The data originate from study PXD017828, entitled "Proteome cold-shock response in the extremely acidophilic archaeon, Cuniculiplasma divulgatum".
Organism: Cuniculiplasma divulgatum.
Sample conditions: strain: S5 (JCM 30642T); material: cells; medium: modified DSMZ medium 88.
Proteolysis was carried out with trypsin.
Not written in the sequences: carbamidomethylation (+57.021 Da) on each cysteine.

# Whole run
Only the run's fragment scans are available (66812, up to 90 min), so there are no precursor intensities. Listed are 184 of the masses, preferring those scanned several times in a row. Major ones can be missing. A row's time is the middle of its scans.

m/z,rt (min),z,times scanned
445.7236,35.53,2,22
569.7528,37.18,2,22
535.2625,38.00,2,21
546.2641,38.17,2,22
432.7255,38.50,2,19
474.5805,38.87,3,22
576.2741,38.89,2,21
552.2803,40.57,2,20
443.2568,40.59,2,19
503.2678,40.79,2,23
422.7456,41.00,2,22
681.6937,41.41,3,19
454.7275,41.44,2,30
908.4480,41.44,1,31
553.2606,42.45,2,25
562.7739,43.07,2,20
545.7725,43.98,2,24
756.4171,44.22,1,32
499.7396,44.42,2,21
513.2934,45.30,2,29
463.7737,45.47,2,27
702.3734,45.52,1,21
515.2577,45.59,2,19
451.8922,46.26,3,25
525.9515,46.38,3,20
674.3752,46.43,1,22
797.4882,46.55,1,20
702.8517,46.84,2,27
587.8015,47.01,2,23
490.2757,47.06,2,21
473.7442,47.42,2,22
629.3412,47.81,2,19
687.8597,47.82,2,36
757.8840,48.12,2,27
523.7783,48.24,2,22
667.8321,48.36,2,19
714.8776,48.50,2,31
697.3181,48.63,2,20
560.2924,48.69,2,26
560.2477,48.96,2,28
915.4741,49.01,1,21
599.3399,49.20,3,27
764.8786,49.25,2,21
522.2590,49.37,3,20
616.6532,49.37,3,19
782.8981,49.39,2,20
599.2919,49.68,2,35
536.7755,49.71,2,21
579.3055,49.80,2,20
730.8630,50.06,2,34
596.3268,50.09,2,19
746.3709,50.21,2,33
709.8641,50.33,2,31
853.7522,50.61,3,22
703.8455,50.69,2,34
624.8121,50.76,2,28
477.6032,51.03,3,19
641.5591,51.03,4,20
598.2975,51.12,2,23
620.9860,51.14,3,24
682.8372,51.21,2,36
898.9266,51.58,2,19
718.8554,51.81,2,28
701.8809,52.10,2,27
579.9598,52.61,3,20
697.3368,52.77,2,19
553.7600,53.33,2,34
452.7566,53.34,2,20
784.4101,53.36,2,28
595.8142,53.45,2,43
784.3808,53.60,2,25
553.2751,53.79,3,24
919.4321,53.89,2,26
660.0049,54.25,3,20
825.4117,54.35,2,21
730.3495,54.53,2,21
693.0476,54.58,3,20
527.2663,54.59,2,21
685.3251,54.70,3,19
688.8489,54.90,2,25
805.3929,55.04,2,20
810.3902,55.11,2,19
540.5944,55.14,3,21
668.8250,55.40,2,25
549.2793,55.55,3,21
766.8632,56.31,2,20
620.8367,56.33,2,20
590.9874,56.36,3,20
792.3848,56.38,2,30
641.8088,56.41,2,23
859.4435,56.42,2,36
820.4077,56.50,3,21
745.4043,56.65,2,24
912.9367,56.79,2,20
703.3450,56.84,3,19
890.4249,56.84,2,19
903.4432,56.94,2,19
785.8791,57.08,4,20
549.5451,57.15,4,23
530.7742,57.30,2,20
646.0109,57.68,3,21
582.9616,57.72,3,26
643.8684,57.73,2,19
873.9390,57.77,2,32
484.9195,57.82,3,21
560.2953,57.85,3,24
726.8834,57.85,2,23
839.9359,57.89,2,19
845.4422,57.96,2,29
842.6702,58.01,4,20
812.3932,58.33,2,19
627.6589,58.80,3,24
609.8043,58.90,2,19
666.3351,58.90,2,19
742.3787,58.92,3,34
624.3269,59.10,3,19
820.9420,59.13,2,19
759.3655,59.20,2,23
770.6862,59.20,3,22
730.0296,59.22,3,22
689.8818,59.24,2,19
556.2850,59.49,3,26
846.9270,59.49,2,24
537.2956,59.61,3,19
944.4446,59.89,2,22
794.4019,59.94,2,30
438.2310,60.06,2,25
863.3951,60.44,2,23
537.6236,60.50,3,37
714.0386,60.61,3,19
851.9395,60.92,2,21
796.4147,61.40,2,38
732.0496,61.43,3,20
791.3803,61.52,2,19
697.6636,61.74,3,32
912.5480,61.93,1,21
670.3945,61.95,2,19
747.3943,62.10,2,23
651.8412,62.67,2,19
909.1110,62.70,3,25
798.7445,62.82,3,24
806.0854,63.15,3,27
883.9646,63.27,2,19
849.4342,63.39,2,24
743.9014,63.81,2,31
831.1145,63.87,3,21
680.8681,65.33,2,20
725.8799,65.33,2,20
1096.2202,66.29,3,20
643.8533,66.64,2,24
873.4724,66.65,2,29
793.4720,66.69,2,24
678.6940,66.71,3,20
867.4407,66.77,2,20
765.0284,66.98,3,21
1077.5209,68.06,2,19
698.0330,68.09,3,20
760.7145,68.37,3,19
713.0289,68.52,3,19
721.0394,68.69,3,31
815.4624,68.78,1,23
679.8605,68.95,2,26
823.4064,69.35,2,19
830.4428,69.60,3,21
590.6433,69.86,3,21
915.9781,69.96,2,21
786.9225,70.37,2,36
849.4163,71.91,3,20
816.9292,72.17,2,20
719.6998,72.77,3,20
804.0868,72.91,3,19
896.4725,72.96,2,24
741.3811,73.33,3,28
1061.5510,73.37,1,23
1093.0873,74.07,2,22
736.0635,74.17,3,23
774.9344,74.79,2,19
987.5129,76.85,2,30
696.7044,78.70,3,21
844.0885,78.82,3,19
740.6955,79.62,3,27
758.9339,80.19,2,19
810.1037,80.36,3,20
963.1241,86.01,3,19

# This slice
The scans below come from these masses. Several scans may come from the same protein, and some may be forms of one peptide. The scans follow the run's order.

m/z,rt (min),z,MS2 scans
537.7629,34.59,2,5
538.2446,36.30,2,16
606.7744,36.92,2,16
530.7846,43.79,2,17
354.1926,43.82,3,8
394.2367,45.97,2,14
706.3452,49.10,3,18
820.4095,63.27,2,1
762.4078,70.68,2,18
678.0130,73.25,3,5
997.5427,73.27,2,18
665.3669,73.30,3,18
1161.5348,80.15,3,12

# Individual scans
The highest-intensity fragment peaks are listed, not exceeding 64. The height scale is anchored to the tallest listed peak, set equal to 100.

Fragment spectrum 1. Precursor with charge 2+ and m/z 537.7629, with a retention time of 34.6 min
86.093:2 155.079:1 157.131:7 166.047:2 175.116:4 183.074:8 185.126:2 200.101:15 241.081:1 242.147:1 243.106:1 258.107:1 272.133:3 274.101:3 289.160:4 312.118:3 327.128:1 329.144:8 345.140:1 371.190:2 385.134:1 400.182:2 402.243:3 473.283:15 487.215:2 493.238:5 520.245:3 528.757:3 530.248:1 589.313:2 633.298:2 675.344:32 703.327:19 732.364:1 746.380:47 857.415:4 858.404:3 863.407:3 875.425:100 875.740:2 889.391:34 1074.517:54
Peaks accounted for:
* 175.116 = y(1) +R
* 289.160 = y(2) +N
* 402.243 = y(3) +I
* 473.283 = y(4) +A
* 675.344 = y(6) +SD
* 746.380 = y(7) +A
* 875.425 = y(8) +E
* 200.101 = b(2) +AQ
* 329.144 = b(3) +E
* 400.182 = b(4) +A
* 487.215 = b(5) +S
* 272.133 = y(2)-NH3
* 857.415 = y(8)-H2O
* 858.404 = y(8)-NH3
* 493.238 = y(9)-H2O^2
* 183.074 = b(2)-NH3
* 312.118 = b(3)-NH3
* 528.757 = precursor-H2O^2
* 1074.517 = precursor
* 258.107 = int. QE
* 274.101 = int. ASD
* 345.140 = int. ASDA
Proposed sequence: AQEASDAINR - firm

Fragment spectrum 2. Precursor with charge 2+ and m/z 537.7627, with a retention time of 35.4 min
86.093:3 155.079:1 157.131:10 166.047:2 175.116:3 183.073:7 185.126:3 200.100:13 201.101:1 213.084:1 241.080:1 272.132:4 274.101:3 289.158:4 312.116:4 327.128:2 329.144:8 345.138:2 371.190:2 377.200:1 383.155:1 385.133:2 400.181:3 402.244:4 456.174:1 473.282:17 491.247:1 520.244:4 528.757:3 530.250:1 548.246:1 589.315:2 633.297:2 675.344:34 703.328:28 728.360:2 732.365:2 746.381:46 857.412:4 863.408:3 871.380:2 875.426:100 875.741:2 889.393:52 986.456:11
Same precursor as scan 1. Recurring here: scan 1's b(4), y(1), y(2), y(3), y(4), y(6), y(7) and y(8).
Peaks accounted for:
* 175.116 = y(1) +R
* 289.158 = y(2) +N
* 402.244 = y(3) +I
* 473.282 = y(4) +A
* 675.344 = y(6) +SD
* 746.381 = y(7) +A
* 875.426 = y(8) +E
* 200.100 = b(2) +AQ
* 329.144 = b(3) +E
* 400.181 = b(4) +A
* 272.132 = y(2)-NH3
* 728.360 = y(7)-H2O
* 857.412 = y(8)-H2O
* 986.456 = y(9)-NH3
* 183.073 = b(2)-NH3
* 312.116 = b(3)-NH3
* 383.155 = b(4)-NH3
* 528.757 = precursor-H2O^2
* 157.131 = int. AI-CO
* 185.126 = int. AI
* 274.101 = int. ASD
* 345.138 = int. ASDA
Proposed sequence: AQEASDAINR - firm

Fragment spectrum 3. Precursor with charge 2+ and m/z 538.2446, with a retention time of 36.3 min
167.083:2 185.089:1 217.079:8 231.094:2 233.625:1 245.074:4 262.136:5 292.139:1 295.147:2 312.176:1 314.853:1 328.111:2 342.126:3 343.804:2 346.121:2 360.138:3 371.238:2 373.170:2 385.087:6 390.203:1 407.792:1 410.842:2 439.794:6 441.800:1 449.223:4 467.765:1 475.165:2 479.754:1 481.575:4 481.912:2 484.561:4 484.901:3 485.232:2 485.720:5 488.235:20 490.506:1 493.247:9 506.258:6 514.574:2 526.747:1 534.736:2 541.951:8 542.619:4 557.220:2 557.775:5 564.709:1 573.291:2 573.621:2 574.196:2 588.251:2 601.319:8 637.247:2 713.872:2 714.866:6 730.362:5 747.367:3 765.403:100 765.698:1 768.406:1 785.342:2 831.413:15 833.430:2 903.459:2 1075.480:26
Peaks accounted for:
* 262.136 = y(2) +DK
* 488.235 = y(4) +PE
* 601.319 = y(5) +I
* 730.362 = y(6) +E
* 831.413 = y(7) +T
* 245.074 = b(2) +DE
* 346.121 = b(3) +T
* 475.165 = b(4) +E
* 588.251 = b(5) +I
* 373.170 = y(3)-H2O
* 328.111 = b(3)-H2O
* 217.079 = a(2)
* 1075.480 = precursor
* 360.138 = int. ETE
Proposed sequence: DETEIPEDK - firm

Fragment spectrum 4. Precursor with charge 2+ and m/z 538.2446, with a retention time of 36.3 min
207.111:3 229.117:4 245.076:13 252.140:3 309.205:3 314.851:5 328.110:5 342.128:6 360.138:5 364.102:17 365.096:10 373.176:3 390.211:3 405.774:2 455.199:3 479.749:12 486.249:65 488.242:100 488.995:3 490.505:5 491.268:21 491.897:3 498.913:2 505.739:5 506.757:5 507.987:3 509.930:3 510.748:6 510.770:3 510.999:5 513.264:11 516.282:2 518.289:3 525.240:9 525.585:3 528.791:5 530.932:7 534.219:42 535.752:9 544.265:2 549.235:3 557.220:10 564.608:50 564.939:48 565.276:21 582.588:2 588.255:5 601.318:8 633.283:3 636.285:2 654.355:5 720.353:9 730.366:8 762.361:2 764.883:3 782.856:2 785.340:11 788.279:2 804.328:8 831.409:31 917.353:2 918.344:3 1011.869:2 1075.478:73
Same precursor as scan 3 and at about the same time. Shared peaks include that scan's b(2), b(5), y(4), y(5), y(6) and y(7).
Peaks accounted for:
* 488.242 = y(4)
* 601.318 = y(5) +I
* 730.366 = y(6) +E
* 831.409 = y(7) +T
* 245.076 = b(2) +DE
* 588.255 = b(5) +TEI
* 373.176 = y(3)-H2O
* 328.110 = b(3)-H2O
* 1075.478 = precursor
* 342.128 = int. PED
* 360.138 = int. ETE
Proposed sequence: DETEIPEDK - firm

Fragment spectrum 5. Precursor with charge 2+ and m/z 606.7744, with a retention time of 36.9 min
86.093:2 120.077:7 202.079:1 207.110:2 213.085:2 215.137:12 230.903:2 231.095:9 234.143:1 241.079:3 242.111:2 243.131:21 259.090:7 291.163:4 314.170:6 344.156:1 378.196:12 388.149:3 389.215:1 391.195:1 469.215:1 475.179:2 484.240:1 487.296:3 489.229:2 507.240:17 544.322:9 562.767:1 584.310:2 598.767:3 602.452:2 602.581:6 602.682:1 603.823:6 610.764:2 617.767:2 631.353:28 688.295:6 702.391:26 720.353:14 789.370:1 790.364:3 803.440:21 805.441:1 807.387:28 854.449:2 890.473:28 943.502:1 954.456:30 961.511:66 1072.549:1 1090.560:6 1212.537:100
Peaks accounted for:
* 234.143 = y(2) +SK
* 291.163 = y(3) +G
* 378.196 = y(4) +S
* 507.240 = y(5) +E
* 720.353 = y(7) +NV
* 807.387 = y(8) +S
* 954.456 = y(9) +F
* 259.090 = b(2) +EE
* 489.229 = y(5)-H2O
* 789.370 = y(8)-H2O
* 790.364 = y(8)-NH3
* 469.215 = y(9)-NH3^2
* 241.079 = b(2)-H2O
* 388.149 = b(3)-H2O
* 475.179 = b(4)-H2O
* 688.295 = b(6)-H2O
* 231.095 = a(2)
* 1212.537 = precursor
Proposed sequence: EEFSNVESGSK - firm

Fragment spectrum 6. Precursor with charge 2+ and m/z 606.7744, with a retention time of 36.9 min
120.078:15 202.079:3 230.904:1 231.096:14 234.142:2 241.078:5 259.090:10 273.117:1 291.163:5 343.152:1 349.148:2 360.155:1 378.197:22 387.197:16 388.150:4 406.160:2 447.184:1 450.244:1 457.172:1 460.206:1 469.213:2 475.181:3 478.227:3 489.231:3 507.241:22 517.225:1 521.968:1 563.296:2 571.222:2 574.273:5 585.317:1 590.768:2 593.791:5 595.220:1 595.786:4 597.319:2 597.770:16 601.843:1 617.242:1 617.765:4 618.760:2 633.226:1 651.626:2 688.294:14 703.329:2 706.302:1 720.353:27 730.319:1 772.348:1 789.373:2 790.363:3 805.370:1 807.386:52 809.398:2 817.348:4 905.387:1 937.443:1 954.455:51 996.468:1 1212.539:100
The same precursor as scan 5 and at about the same time. Recurring here: that scan's b(2), y(2), y(3), y(4), y(5), y(7), y(8) and y(9).
Peaks accounted for:
* 234.142 = y(2) +SK
* 291.163 = y(3) +G
* 378.197 = y(4) +S
* 507.241 = y(5) +E
* 720.353 = y(7) +NV
* 807.386 = y(8) +S
* 954.455 = y(9) +F
* 259.090 = b(2) +EE
* 406.160 = b(3) +F
* 706.302 = b(6) +SNV
* 489.231 = y(5)-H2O
* 703.329 = y(7)-NH3
* 789.373 = y(8)-H2O
* 790.363 = y(8)-NH3
* 937.443 = y(9)-NH3
* 469.213 = y(9)-NH3^2
* 241.078 = b(2)-H2O
* 388.150 = b(3)-H2O
* 475.181 = b(4)-H2O
* 688.294 = b(6)-H2O
* 817.348 = b(7)-H2O
* 231.096 = a(2)
* 597.770 = precursor-H2O^2
* 1212.539 = precursor
* 349.148 = int. FSN
* 120.078 = immonium F
Proposed sequence: EEFSNVESGSK - firm

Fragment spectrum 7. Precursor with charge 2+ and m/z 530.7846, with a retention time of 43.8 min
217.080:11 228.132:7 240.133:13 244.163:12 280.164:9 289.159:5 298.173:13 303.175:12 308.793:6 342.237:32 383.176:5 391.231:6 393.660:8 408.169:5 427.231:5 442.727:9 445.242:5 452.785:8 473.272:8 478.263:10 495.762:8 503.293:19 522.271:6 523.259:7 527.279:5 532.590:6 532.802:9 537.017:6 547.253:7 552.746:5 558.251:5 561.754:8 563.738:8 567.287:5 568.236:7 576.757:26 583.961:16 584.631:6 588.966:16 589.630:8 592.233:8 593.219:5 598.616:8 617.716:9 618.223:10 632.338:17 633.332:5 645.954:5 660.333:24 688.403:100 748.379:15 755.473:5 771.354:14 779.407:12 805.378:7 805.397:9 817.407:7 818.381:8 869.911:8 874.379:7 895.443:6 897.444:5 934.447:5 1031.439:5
Peaks accounted for:
* 244.163 = y(2) +PK
* 391.231 = y(3) +F
* 478.263 = y(4) +S
* 688.403 = y(6) +PI
* 473.272 = y(8)^2 +EK
* 817.407 = b(7)
* 897.444 = b(8)-NH3
* 217.080 = a(2)
* 522.271 = precursor-NH3^2
* 280.164 = int. PIS-H2O
* 298.173 = int. PIS
* 445.242 = int. PISF
Proposed sequence: DEKPISFPK - firm

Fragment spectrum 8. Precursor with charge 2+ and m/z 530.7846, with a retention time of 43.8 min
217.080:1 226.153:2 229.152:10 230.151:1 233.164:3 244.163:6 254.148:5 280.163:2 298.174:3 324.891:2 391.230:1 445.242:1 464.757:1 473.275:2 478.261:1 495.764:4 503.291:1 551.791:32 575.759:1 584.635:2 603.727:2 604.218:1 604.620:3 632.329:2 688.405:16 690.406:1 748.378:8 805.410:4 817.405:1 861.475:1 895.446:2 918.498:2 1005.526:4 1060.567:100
Same precursor as scan 7 and at about the same time. The peaks in common include scan 7's b(7), y(2), y(3), y(4), y(6) and y(8)^2.
Peaks accounted for:
* 244.163 = y(2) +PK
* 391.230 = y(3) +F
* 478.261 = y(4) +S
* 688.405 = y(6) +PI
* 473.275 = y(8)^2 +EK
* 817.405 = b(7)
* 226.153 = y(2)-H2O
* 464.757 = y(8)-NH3^2
* 217.080 = a(2)
* 1060.567 = precursor
Proposed sequence: DEKPISFPK - good

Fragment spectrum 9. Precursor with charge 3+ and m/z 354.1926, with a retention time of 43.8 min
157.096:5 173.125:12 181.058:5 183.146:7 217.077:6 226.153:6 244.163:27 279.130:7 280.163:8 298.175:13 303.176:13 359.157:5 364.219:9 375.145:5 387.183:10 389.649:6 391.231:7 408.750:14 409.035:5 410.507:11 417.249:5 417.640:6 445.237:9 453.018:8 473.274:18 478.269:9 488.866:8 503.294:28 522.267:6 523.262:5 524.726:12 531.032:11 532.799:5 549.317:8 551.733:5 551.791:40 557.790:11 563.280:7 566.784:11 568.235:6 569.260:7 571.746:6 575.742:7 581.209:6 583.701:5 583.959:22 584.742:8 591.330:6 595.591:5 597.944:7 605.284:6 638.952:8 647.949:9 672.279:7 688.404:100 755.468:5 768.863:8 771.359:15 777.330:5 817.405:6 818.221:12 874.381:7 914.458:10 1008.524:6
The same neutral mass as scan 7, in a different charge state and at about the same time. Recurring here: scan 7's b(7), y(2), y(3), y(4), y(6) and y(8)^2.
Peaks accounted for:
* 244.163 = y(2) +PK
* 391.231 = y(3) +F
* 478.269 = y(4) +S
* 688.404 = y(6) +PI
* 408.750 = y(7)^2 +K
* 473.274 = y(8)^2 +E
* 817.405 = b(7)
* 914.458 = b(8) +P
* 226.153 = y(2)-H2O
* 280.163 = int. PIS-H2O
* 298.175 = int. PIS
Proposed sequence: DEKPISFPK - firm

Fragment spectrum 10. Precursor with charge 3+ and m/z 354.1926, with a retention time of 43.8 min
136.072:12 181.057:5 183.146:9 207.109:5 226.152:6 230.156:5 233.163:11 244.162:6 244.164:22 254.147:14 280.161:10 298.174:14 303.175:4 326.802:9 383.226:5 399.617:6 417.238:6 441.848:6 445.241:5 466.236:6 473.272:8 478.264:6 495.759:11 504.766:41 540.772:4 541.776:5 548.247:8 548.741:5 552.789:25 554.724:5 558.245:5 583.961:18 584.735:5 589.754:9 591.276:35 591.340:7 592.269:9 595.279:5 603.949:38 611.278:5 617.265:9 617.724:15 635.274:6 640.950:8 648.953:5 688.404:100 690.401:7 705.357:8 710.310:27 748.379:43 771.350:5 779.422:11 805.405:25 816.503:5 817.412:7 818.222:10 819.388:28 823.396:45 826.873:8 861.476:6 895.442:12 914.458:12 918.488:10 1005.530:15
The same precursor as scan 9 and at about the same time. The peaks in common include scan 9's b(7), b(8), y(2), y(4), y(6) and y(8)^2.
Peaks accounted for:
* 244.164 = y(2) +PK
* 478.264 = y(4) +SF
* 591.340 = y(5) +I
* 688.404 = y(6) +P
* 816.503 = y(7) +K
* 473.272 = y(8)^2 +E
* 817.412 = b(7)
* 914.458 = b(8) +P
* 226.152 = y(2)-H2O
Proposed sequence: DEKPISFPK - firm

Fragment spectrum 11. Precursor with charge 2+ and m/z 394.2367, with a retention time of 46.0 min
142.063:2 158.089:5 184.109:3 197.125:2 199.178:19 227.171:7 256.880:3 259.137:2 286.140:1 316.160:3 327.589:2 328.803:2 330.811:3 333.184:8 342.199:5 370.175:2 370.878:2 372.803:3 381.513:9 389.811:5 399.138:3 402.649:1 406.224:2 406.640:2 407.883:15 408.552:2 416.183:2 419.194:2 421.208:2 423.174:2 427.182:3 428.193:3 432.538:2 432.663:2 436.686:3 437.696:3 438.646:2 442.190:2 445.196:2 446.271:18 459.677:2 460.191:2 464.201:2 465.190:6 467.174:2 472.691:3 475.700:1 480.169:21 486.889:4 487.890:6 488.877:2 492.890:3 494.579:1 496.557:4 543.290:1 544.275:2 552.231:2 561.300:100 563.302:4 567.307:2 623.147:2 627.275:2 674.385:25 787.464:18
Peaks accounted for:
* 333.184 = y(3) +GTR
* 446.271 = y(4) +I
* 561.300 = y(5) +D
* 674.385 = y(6) +L
* 227.171 = b(2) +LL
* 342.199 = b(3) +D
* 158.089 = y(1)-NH3
* 259.137 = y(2)-NH3
* 316.160 = y(3)-NH3
* 543.290 = y(5)-H2O
* 544.275 = y(5)-NH3
* 199.178 = a(2)
* 787.464 = precursor
* 286.140 = int. DIG
Proposed sequence: LLDIGTR - fair

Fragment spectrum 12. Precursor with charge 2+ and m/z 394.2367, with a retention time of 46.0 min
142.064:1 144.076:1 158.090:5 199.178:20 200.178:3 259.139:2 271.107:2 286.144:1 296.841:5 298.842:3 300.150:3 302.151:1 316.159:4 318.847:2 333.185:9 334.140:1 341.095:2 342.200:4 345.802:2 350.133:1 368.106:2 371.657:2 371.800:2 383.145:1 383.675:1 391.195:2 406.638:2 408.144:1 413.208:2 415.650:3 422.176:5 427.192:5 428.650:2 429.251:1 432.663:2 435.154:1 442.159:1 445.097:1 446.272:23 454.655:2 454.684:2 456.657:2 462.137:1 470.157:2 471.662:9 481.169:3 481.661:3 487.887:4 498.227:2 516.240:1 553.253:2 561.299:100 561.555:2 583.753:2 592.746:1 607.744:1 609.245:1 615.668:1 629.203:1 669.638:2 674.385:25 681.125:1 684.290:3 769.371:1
Peaks accounted for:
* 333.185 = y(3) +GTR
* 446.272 = y(4) +I
* 561.299 = y(5) +D
* 674.385 = y(6) +L
* 342.200 = b(3) +LLD
* 158.090 = y(1)-NH3
* 259.139 = y(2)-NH3
* 316.159 = y(3)-NH3
* 429.251 = y(4)-NH3
* 199.178 = a(2)
Proposed sequence: LLDIGTR - fair

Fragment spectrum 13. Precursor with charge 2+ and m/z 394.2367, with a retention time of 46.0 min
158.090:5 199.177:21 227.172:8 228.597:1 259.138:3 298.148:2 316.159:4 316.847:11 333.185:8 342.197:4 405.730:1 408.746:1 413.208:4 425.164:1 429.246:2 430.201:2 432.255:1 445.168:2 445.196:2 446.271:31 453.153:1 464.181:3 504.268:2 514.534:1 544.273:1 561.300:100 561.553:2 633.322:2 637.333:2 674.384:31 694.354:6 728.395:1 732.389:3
Peaks accounted for:
* 333.185 = y(3) +GTR
* 446.271 = y(4) +I
* 561.300 = y(5) +D
* 674.384 = y(6) +L
* 227.172 = b(2) +LL
* 342.197 = b(3) +D
* 158.090 = y(1)-NH3
* 259.138 = y(2)-NH3
* 316.159 = y(3)-NH3
* 429.246 = y(4)-NH3
* 544.273 = y(5)-NH3
* 199.177 = a(2)
Proposed sequence: LLDIGTR - fair

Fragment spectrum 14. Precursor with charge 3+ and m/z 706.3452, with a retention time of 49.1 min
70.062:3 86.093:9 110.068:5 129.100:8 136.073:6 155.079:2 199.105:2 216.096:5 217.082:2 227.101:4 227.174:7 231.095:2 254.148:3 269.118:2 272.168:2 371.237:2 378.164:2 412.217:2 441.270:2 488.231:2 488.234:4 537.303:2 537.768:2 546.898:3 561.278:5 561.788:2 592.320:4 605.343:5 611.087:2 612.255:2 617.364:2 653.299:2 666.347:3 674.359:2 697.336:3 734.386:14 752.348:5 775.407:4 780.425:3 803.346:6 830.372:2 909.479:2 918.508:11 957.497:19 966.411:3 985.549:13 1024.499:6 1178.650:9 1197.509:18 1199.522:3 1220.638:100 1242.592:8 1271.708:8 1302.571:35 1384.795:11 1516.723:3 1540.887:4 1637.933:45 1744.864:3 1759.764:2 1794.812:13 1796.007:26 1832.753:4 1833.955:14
Peaks accounted for:
* 488.234 = y(4)
* 1744.864 = y(15)
* 1516.723 = b(13)
* 227.101 = b(4)-NH3^2
* 217.082 = a(2)
Proposed sequence: DEKPISFPKDETEIPEDK - tentative

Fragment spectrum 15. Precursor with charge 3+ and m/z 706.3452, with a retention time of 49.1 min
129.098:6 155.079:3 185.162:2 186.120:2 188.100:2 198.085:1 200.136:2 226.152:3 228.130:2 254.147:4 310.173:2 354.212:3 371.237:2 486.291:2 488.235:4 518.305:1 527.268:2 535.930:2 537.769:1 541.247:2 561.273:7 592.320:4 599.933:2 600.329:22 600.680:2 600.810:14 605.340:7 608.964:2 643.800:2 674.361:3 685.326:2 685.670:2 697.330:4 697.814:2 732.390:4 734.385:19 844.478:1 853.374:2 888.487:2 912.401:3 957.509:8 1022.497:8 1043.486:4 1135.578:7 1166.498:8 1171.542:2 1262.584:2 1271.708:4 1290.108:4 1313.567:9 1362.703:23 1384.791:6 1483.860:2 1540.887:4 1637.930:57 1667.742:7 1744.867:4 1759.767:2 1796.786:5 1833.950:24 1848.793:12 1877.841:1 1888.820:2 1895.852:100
Peaks accounted for:
* 488.235 = y(4)
* 1744.867 = y(15)
* 685.326 = b(12)-H2O^2
Proposed sequence: DEKPISFPKDETEIPEDK - tentative

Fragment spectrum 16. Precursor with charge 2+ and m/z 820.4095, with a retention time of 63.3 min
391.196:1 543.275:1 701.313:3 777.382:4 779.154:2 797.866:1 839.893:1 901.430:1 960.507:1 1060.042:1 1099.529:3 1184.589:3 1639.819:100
Peaks accounted for:
* 701.313 = y(6)
* 901.430 = y(8) +SI
* 1184.589 = y(11) +SPV
* 543.275 = b(6)
* 1639.819 = precursor
Proposed sequence: GLIGDSPVSISELESH - good

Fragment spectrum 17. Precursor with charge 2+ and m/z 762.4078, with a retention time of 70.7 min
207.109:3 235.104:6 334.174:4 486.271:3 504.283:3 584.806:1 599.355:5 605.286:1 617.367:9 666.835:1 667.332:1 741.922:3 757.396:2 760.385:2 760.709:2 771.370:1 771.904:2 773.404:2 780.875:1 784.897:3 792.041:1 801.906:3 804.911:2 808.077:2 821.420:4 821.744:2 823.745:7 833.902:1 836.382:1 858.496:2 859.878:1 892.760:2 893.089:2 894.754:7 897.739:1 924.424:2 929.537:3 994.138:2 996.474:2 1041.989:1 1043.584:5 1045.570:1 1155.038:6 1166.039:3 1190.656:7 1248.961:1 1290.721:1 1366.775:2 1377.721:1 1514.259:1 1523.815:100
Peaks accounted for:
* 858.496 = y(7)
* 929.537 = y(8) +A
* 1043.584 = y(9) +N
* 1190.656 = y(10) +F
* 235.104 = b(2) +AY
* 334.174 = b(3) +V
* 1377.721 = b(12)
* 207.109 = a(2)
* 1523.815 = precursor
Proposed sequence: AYVFNANLEELIK - good

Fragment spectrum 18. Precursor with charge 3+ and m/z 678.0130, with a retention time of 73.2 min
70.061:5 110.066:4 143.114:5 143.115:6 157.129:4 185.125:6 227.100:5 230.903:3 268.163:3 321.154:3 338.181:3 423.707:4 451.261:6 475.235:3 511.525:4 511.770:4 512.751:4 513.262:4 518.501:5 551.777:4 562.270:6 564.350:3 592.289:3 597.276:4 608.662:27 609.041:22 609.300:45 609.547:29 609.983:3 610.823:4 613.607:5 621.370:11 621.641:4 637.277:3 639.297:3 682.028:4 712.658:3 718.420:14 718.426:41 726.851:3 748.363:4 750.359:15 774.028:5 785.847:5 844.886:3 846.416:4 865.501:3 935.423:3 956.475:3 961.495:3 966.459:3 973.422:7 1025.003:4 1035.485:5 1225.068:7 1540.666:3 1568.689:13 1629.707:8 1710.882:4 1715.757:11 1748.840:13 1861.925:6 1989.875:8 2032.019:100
Peaks accounted for:
* 846.416 = y(15)^2
* 1748.840 = y(16) +G
* 1861.925 = y(17) +I
* 2032.019 = precursor
Proposed sequence: GLIGDSPVSISELESHILK, carrying a calcium ion in place of two protons (+37.947 Da) at an undetermined site - tentative

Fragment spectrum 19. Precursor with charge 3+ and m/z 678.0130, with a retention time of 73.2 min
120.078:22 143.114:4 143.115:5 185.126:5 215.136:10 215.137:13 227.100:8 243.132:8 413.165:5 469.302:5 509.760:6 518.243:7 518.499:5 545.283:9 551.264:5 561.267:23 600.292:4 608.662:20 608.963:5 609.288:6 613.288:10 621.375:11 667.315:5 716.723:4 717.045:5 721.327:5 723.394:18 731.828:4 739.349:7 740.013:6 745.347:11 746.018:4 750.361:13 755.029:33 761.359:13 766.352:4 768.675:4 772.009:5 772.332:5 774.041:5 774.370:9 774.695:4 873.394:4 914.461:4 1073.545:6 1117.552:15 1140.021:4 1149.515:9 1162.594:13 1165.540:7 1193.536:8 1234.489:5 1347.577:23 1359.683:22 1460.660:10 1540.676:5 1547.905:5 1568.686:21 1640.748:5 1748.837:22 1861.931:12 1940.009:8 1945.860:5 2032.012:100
Peaks accounted for:
* 1748.837 = y(16)
* 1861.931 = y(17) +I
* 1193.536 = b(12)
* 1165.540 = a(12)
Proposed sequence: GLIGDSPVSISELESHILK with a calcium ion in place of two protons (+37.947 Da); the site is not settled - speculative

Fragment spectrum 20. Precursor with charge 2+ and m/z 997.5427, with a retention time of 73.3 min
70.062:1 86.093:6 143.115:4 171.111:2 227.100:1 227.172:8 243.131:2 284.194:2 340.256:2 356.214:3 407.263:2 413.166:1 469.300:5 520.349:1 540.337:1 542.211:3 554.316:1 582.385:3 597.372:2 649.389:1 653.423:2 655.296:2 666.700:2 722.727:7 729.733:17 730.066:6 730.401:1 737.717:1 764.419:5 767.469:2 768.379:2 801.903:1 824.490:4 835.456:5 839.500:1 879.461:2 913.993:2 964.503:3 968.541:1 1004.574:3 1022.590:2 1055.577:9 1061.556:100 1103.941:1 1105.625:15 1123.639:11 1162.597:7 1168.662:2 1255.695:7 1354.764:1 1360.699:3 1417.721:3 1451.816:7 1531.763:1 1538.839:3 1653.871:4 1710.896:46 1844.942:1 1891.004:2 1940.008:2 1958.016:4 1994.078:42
Compared with scan 16, this peptide measures about 354.27 Da heavier. Moved by the same mass: scan 16's y(6) to 1055.577 (y(9) here), y(8) to 1255.695 (y(11) here), y(11) to 1538.839 (y(14) here).
Peaks accounted for:
* 597.372 = y(5)
* 839.500 = y(7) +LE
* 968.541 = y(8) +E
* 1055.577 = y(9) +S
* 1168.662 = y(10) +I
* 1255.695 = y(11) +S
* 1354.764 = y(12) +V
* 1451.816 = y(13) +P
* 1538.839 = y(14) +S
* 1653.871 = y(15) +D
* 1710.896 = y(16) +G
* 171.111 = b(2) +GL
* 284.194 = b(3) +I
* 143.115 = a(2)
* 1994.078 = precursor
Proposed sequence: GLIGDSPVSISELESHILK - firm

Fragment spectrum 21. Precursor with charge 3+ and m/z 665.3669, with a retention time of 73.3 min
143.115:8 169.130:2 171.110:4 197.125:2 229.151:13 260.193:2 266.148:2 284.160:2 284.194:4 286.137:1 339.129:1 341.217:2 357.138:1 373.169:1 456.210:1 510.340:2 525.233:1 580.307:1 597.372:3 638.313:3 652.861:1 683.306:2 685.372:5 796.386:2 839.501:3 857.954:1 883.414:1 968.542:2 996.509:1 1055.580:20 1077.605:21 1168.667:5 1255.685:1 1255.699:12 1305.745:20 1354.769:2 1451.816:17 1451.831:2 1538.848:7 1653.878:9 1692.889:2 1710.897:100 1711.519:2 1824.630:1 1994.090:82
Same neutral mass as scan 20, in a different charge state and at about the same time. Shared peaks include scan 20's y(9), y(10), y(11), y(12), y(13), y(14), y(15) and y(16).
Peaks accounted for:
* 260.193 = y(2) +LK
* 510.340 = y(4) +HI
* 597.372 = y(5) +S
* 839.501 = y(7) +LE
* 968.542 = y(8) +E
* 1055.580 = y(9) +S
* 1168.667 = y(10) +I
* 1255.685 = y(11) +S
* 1354.769 = y(12) +V
* 1451.816 = y(13) +P
* 1538.848 = y(14) +S
* 1653.878 = y(15) +D
* 1710.897 = y(16) +G
* 171.110 = b(2) +GL
* 284.194 = b(3) +I
* 341.217 = b(4) +G
* 1692.889 = y(16)-H2O
* 143.115 = a(2)
* 1994.090 = precursor
* 266.148 = int. SPV-H2O
* 284.160 = int. SPV
* 357.138 = int. GDSP
Proposed sequence: GLIGDSPVSISELESHILK - firm

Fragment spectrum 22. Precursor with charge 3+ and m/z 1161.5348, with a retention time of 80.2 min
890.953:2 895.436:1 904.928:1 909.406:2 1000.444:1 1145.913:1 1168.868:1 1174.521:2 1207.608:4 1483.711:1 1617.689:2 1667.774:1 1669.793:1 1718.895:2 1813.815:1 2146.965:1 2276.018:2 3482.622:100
Peaks accounted for:
* 1207.608 = y(11)
* 1483.711 = y(13) +FE
* 1669.793 = y(14) +W
* 1617.689 = b(14)
* 1813.815 = b(16) +PV
* 1000.444 = b(17)^2 +W
* 2146.965 = b(18) +F
* 2276.018 = b(19) +E
* 3482.622 = precursor
Proposed sequence: HSEEIDGETIETEFPVWFEPVASYDTPMVK - tentative

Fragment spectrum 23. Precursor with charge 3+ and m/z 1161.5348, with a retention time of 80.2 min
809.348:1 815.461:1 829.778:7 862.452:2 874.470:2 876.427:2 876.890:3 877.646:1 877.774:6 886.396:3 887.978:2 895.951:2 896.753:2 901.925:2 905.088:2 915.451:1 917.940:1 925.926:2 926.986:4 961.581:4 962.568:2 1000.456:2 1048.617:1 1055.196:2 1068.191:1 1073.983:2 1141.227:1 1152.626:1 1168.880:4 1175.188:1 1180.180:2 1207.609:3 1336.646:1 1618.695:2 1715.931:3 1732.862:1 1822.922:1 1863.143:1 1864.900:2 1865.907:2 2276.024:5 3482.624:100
Peaks accounted for:
* 1207.609 = y(11)
* 1336.646 = y(12) +E
* 1865.907 = y(16)
* 809.348 = b(14)^2
* 1000.456 = b(17)^2 +PVW
* 1073.983 = b(18)^2 +F
* 2276.024 = b(19) +E
* 876.427 = y(15)-NH3^2
Proposed sequence: HSEEIDGETIETEFPVWFEPVASYDTPMVK - tentative

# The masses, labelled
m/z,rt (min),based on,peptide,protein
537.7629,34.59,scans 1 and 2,AQEASDAINR,von Willebrand factor type A protein (VWA) (A0A1N5U2D6)
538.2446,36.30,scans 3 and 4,DETEIPEDK,von Willebrand factor type A protein (VWA) (A0A1N5U2D6)
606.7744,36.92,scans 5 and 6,EEFSNVESGSK,von Willebrand factor type A protein (VWA) (A0A1N5U2D6)
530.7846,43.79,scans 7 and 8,DEKPISFPK,von Willebrand factor type A protein (VWA) (A0A1N5U2D6)
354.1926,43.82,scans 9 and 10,DEKPISFPK,von Willebrand factor type A protein (VWA) (A0A1N5U2D6)
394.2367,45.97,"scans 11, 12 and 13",LLDIGTR (uncertain),"von Willebrand factor type A protein (VWA) (A0A1N5U2D6), if the peptide is right"
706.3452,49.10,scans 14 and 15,DEKPISFPKDETEIPEDK (uncertain),"von Willebrand factor type A protein (VWA) (A0A1N5U2D6), if the peptide is right"
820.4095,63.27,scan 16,GLIGDSPVSISELESH,von Willebrand factor type A protein (VWA) (A0A1N5U2D6)
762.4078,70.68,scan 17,AYVFNANLEELIK,von Willebrand factor type A protein (VWA) (A0A1N5U2D6)
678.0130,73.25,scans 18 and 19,GLIGDSPVSISELESHILK with a calcium ion in place of two protons (+37.947 Da); the site is not settled (only a guess),"von Willebrand factor type A protein (VWA) (A0A1N5U2D6), if the peptide is right"
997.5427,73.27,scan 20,GLIGDSPVSISELESHILK,von Willebrand factor type A protein (VWA) (A0A1N5U2D6)
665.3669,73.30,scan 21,GLIGDSPVSISELESHILK,von Willebrand factor type A protein (VWA) (A0A1N5U2D6)
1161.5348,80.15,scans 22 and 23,HSEEIDGETIETEFPVWFEPVASYDTPMVK (uncertain),"von Willebrand factor type A protein (VWA) (A0A1N5U2D6), if the peptide is right"

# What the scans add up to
- Scans 1, 2, 3, 4, 5, 6, 7, 8, 9, 10, 16, 17, 20 and 21: 7 peptides of von Willebrand factor type A protein (VWA) (CSP5_0782, A0A1N5U2D6). These scans cover residues 37-46, 81-99, 197-214 and 236-259 of its 273 residues. Scans 11, 12, 13, 14, 15, 18, 19, 22 and 23 may belong here too.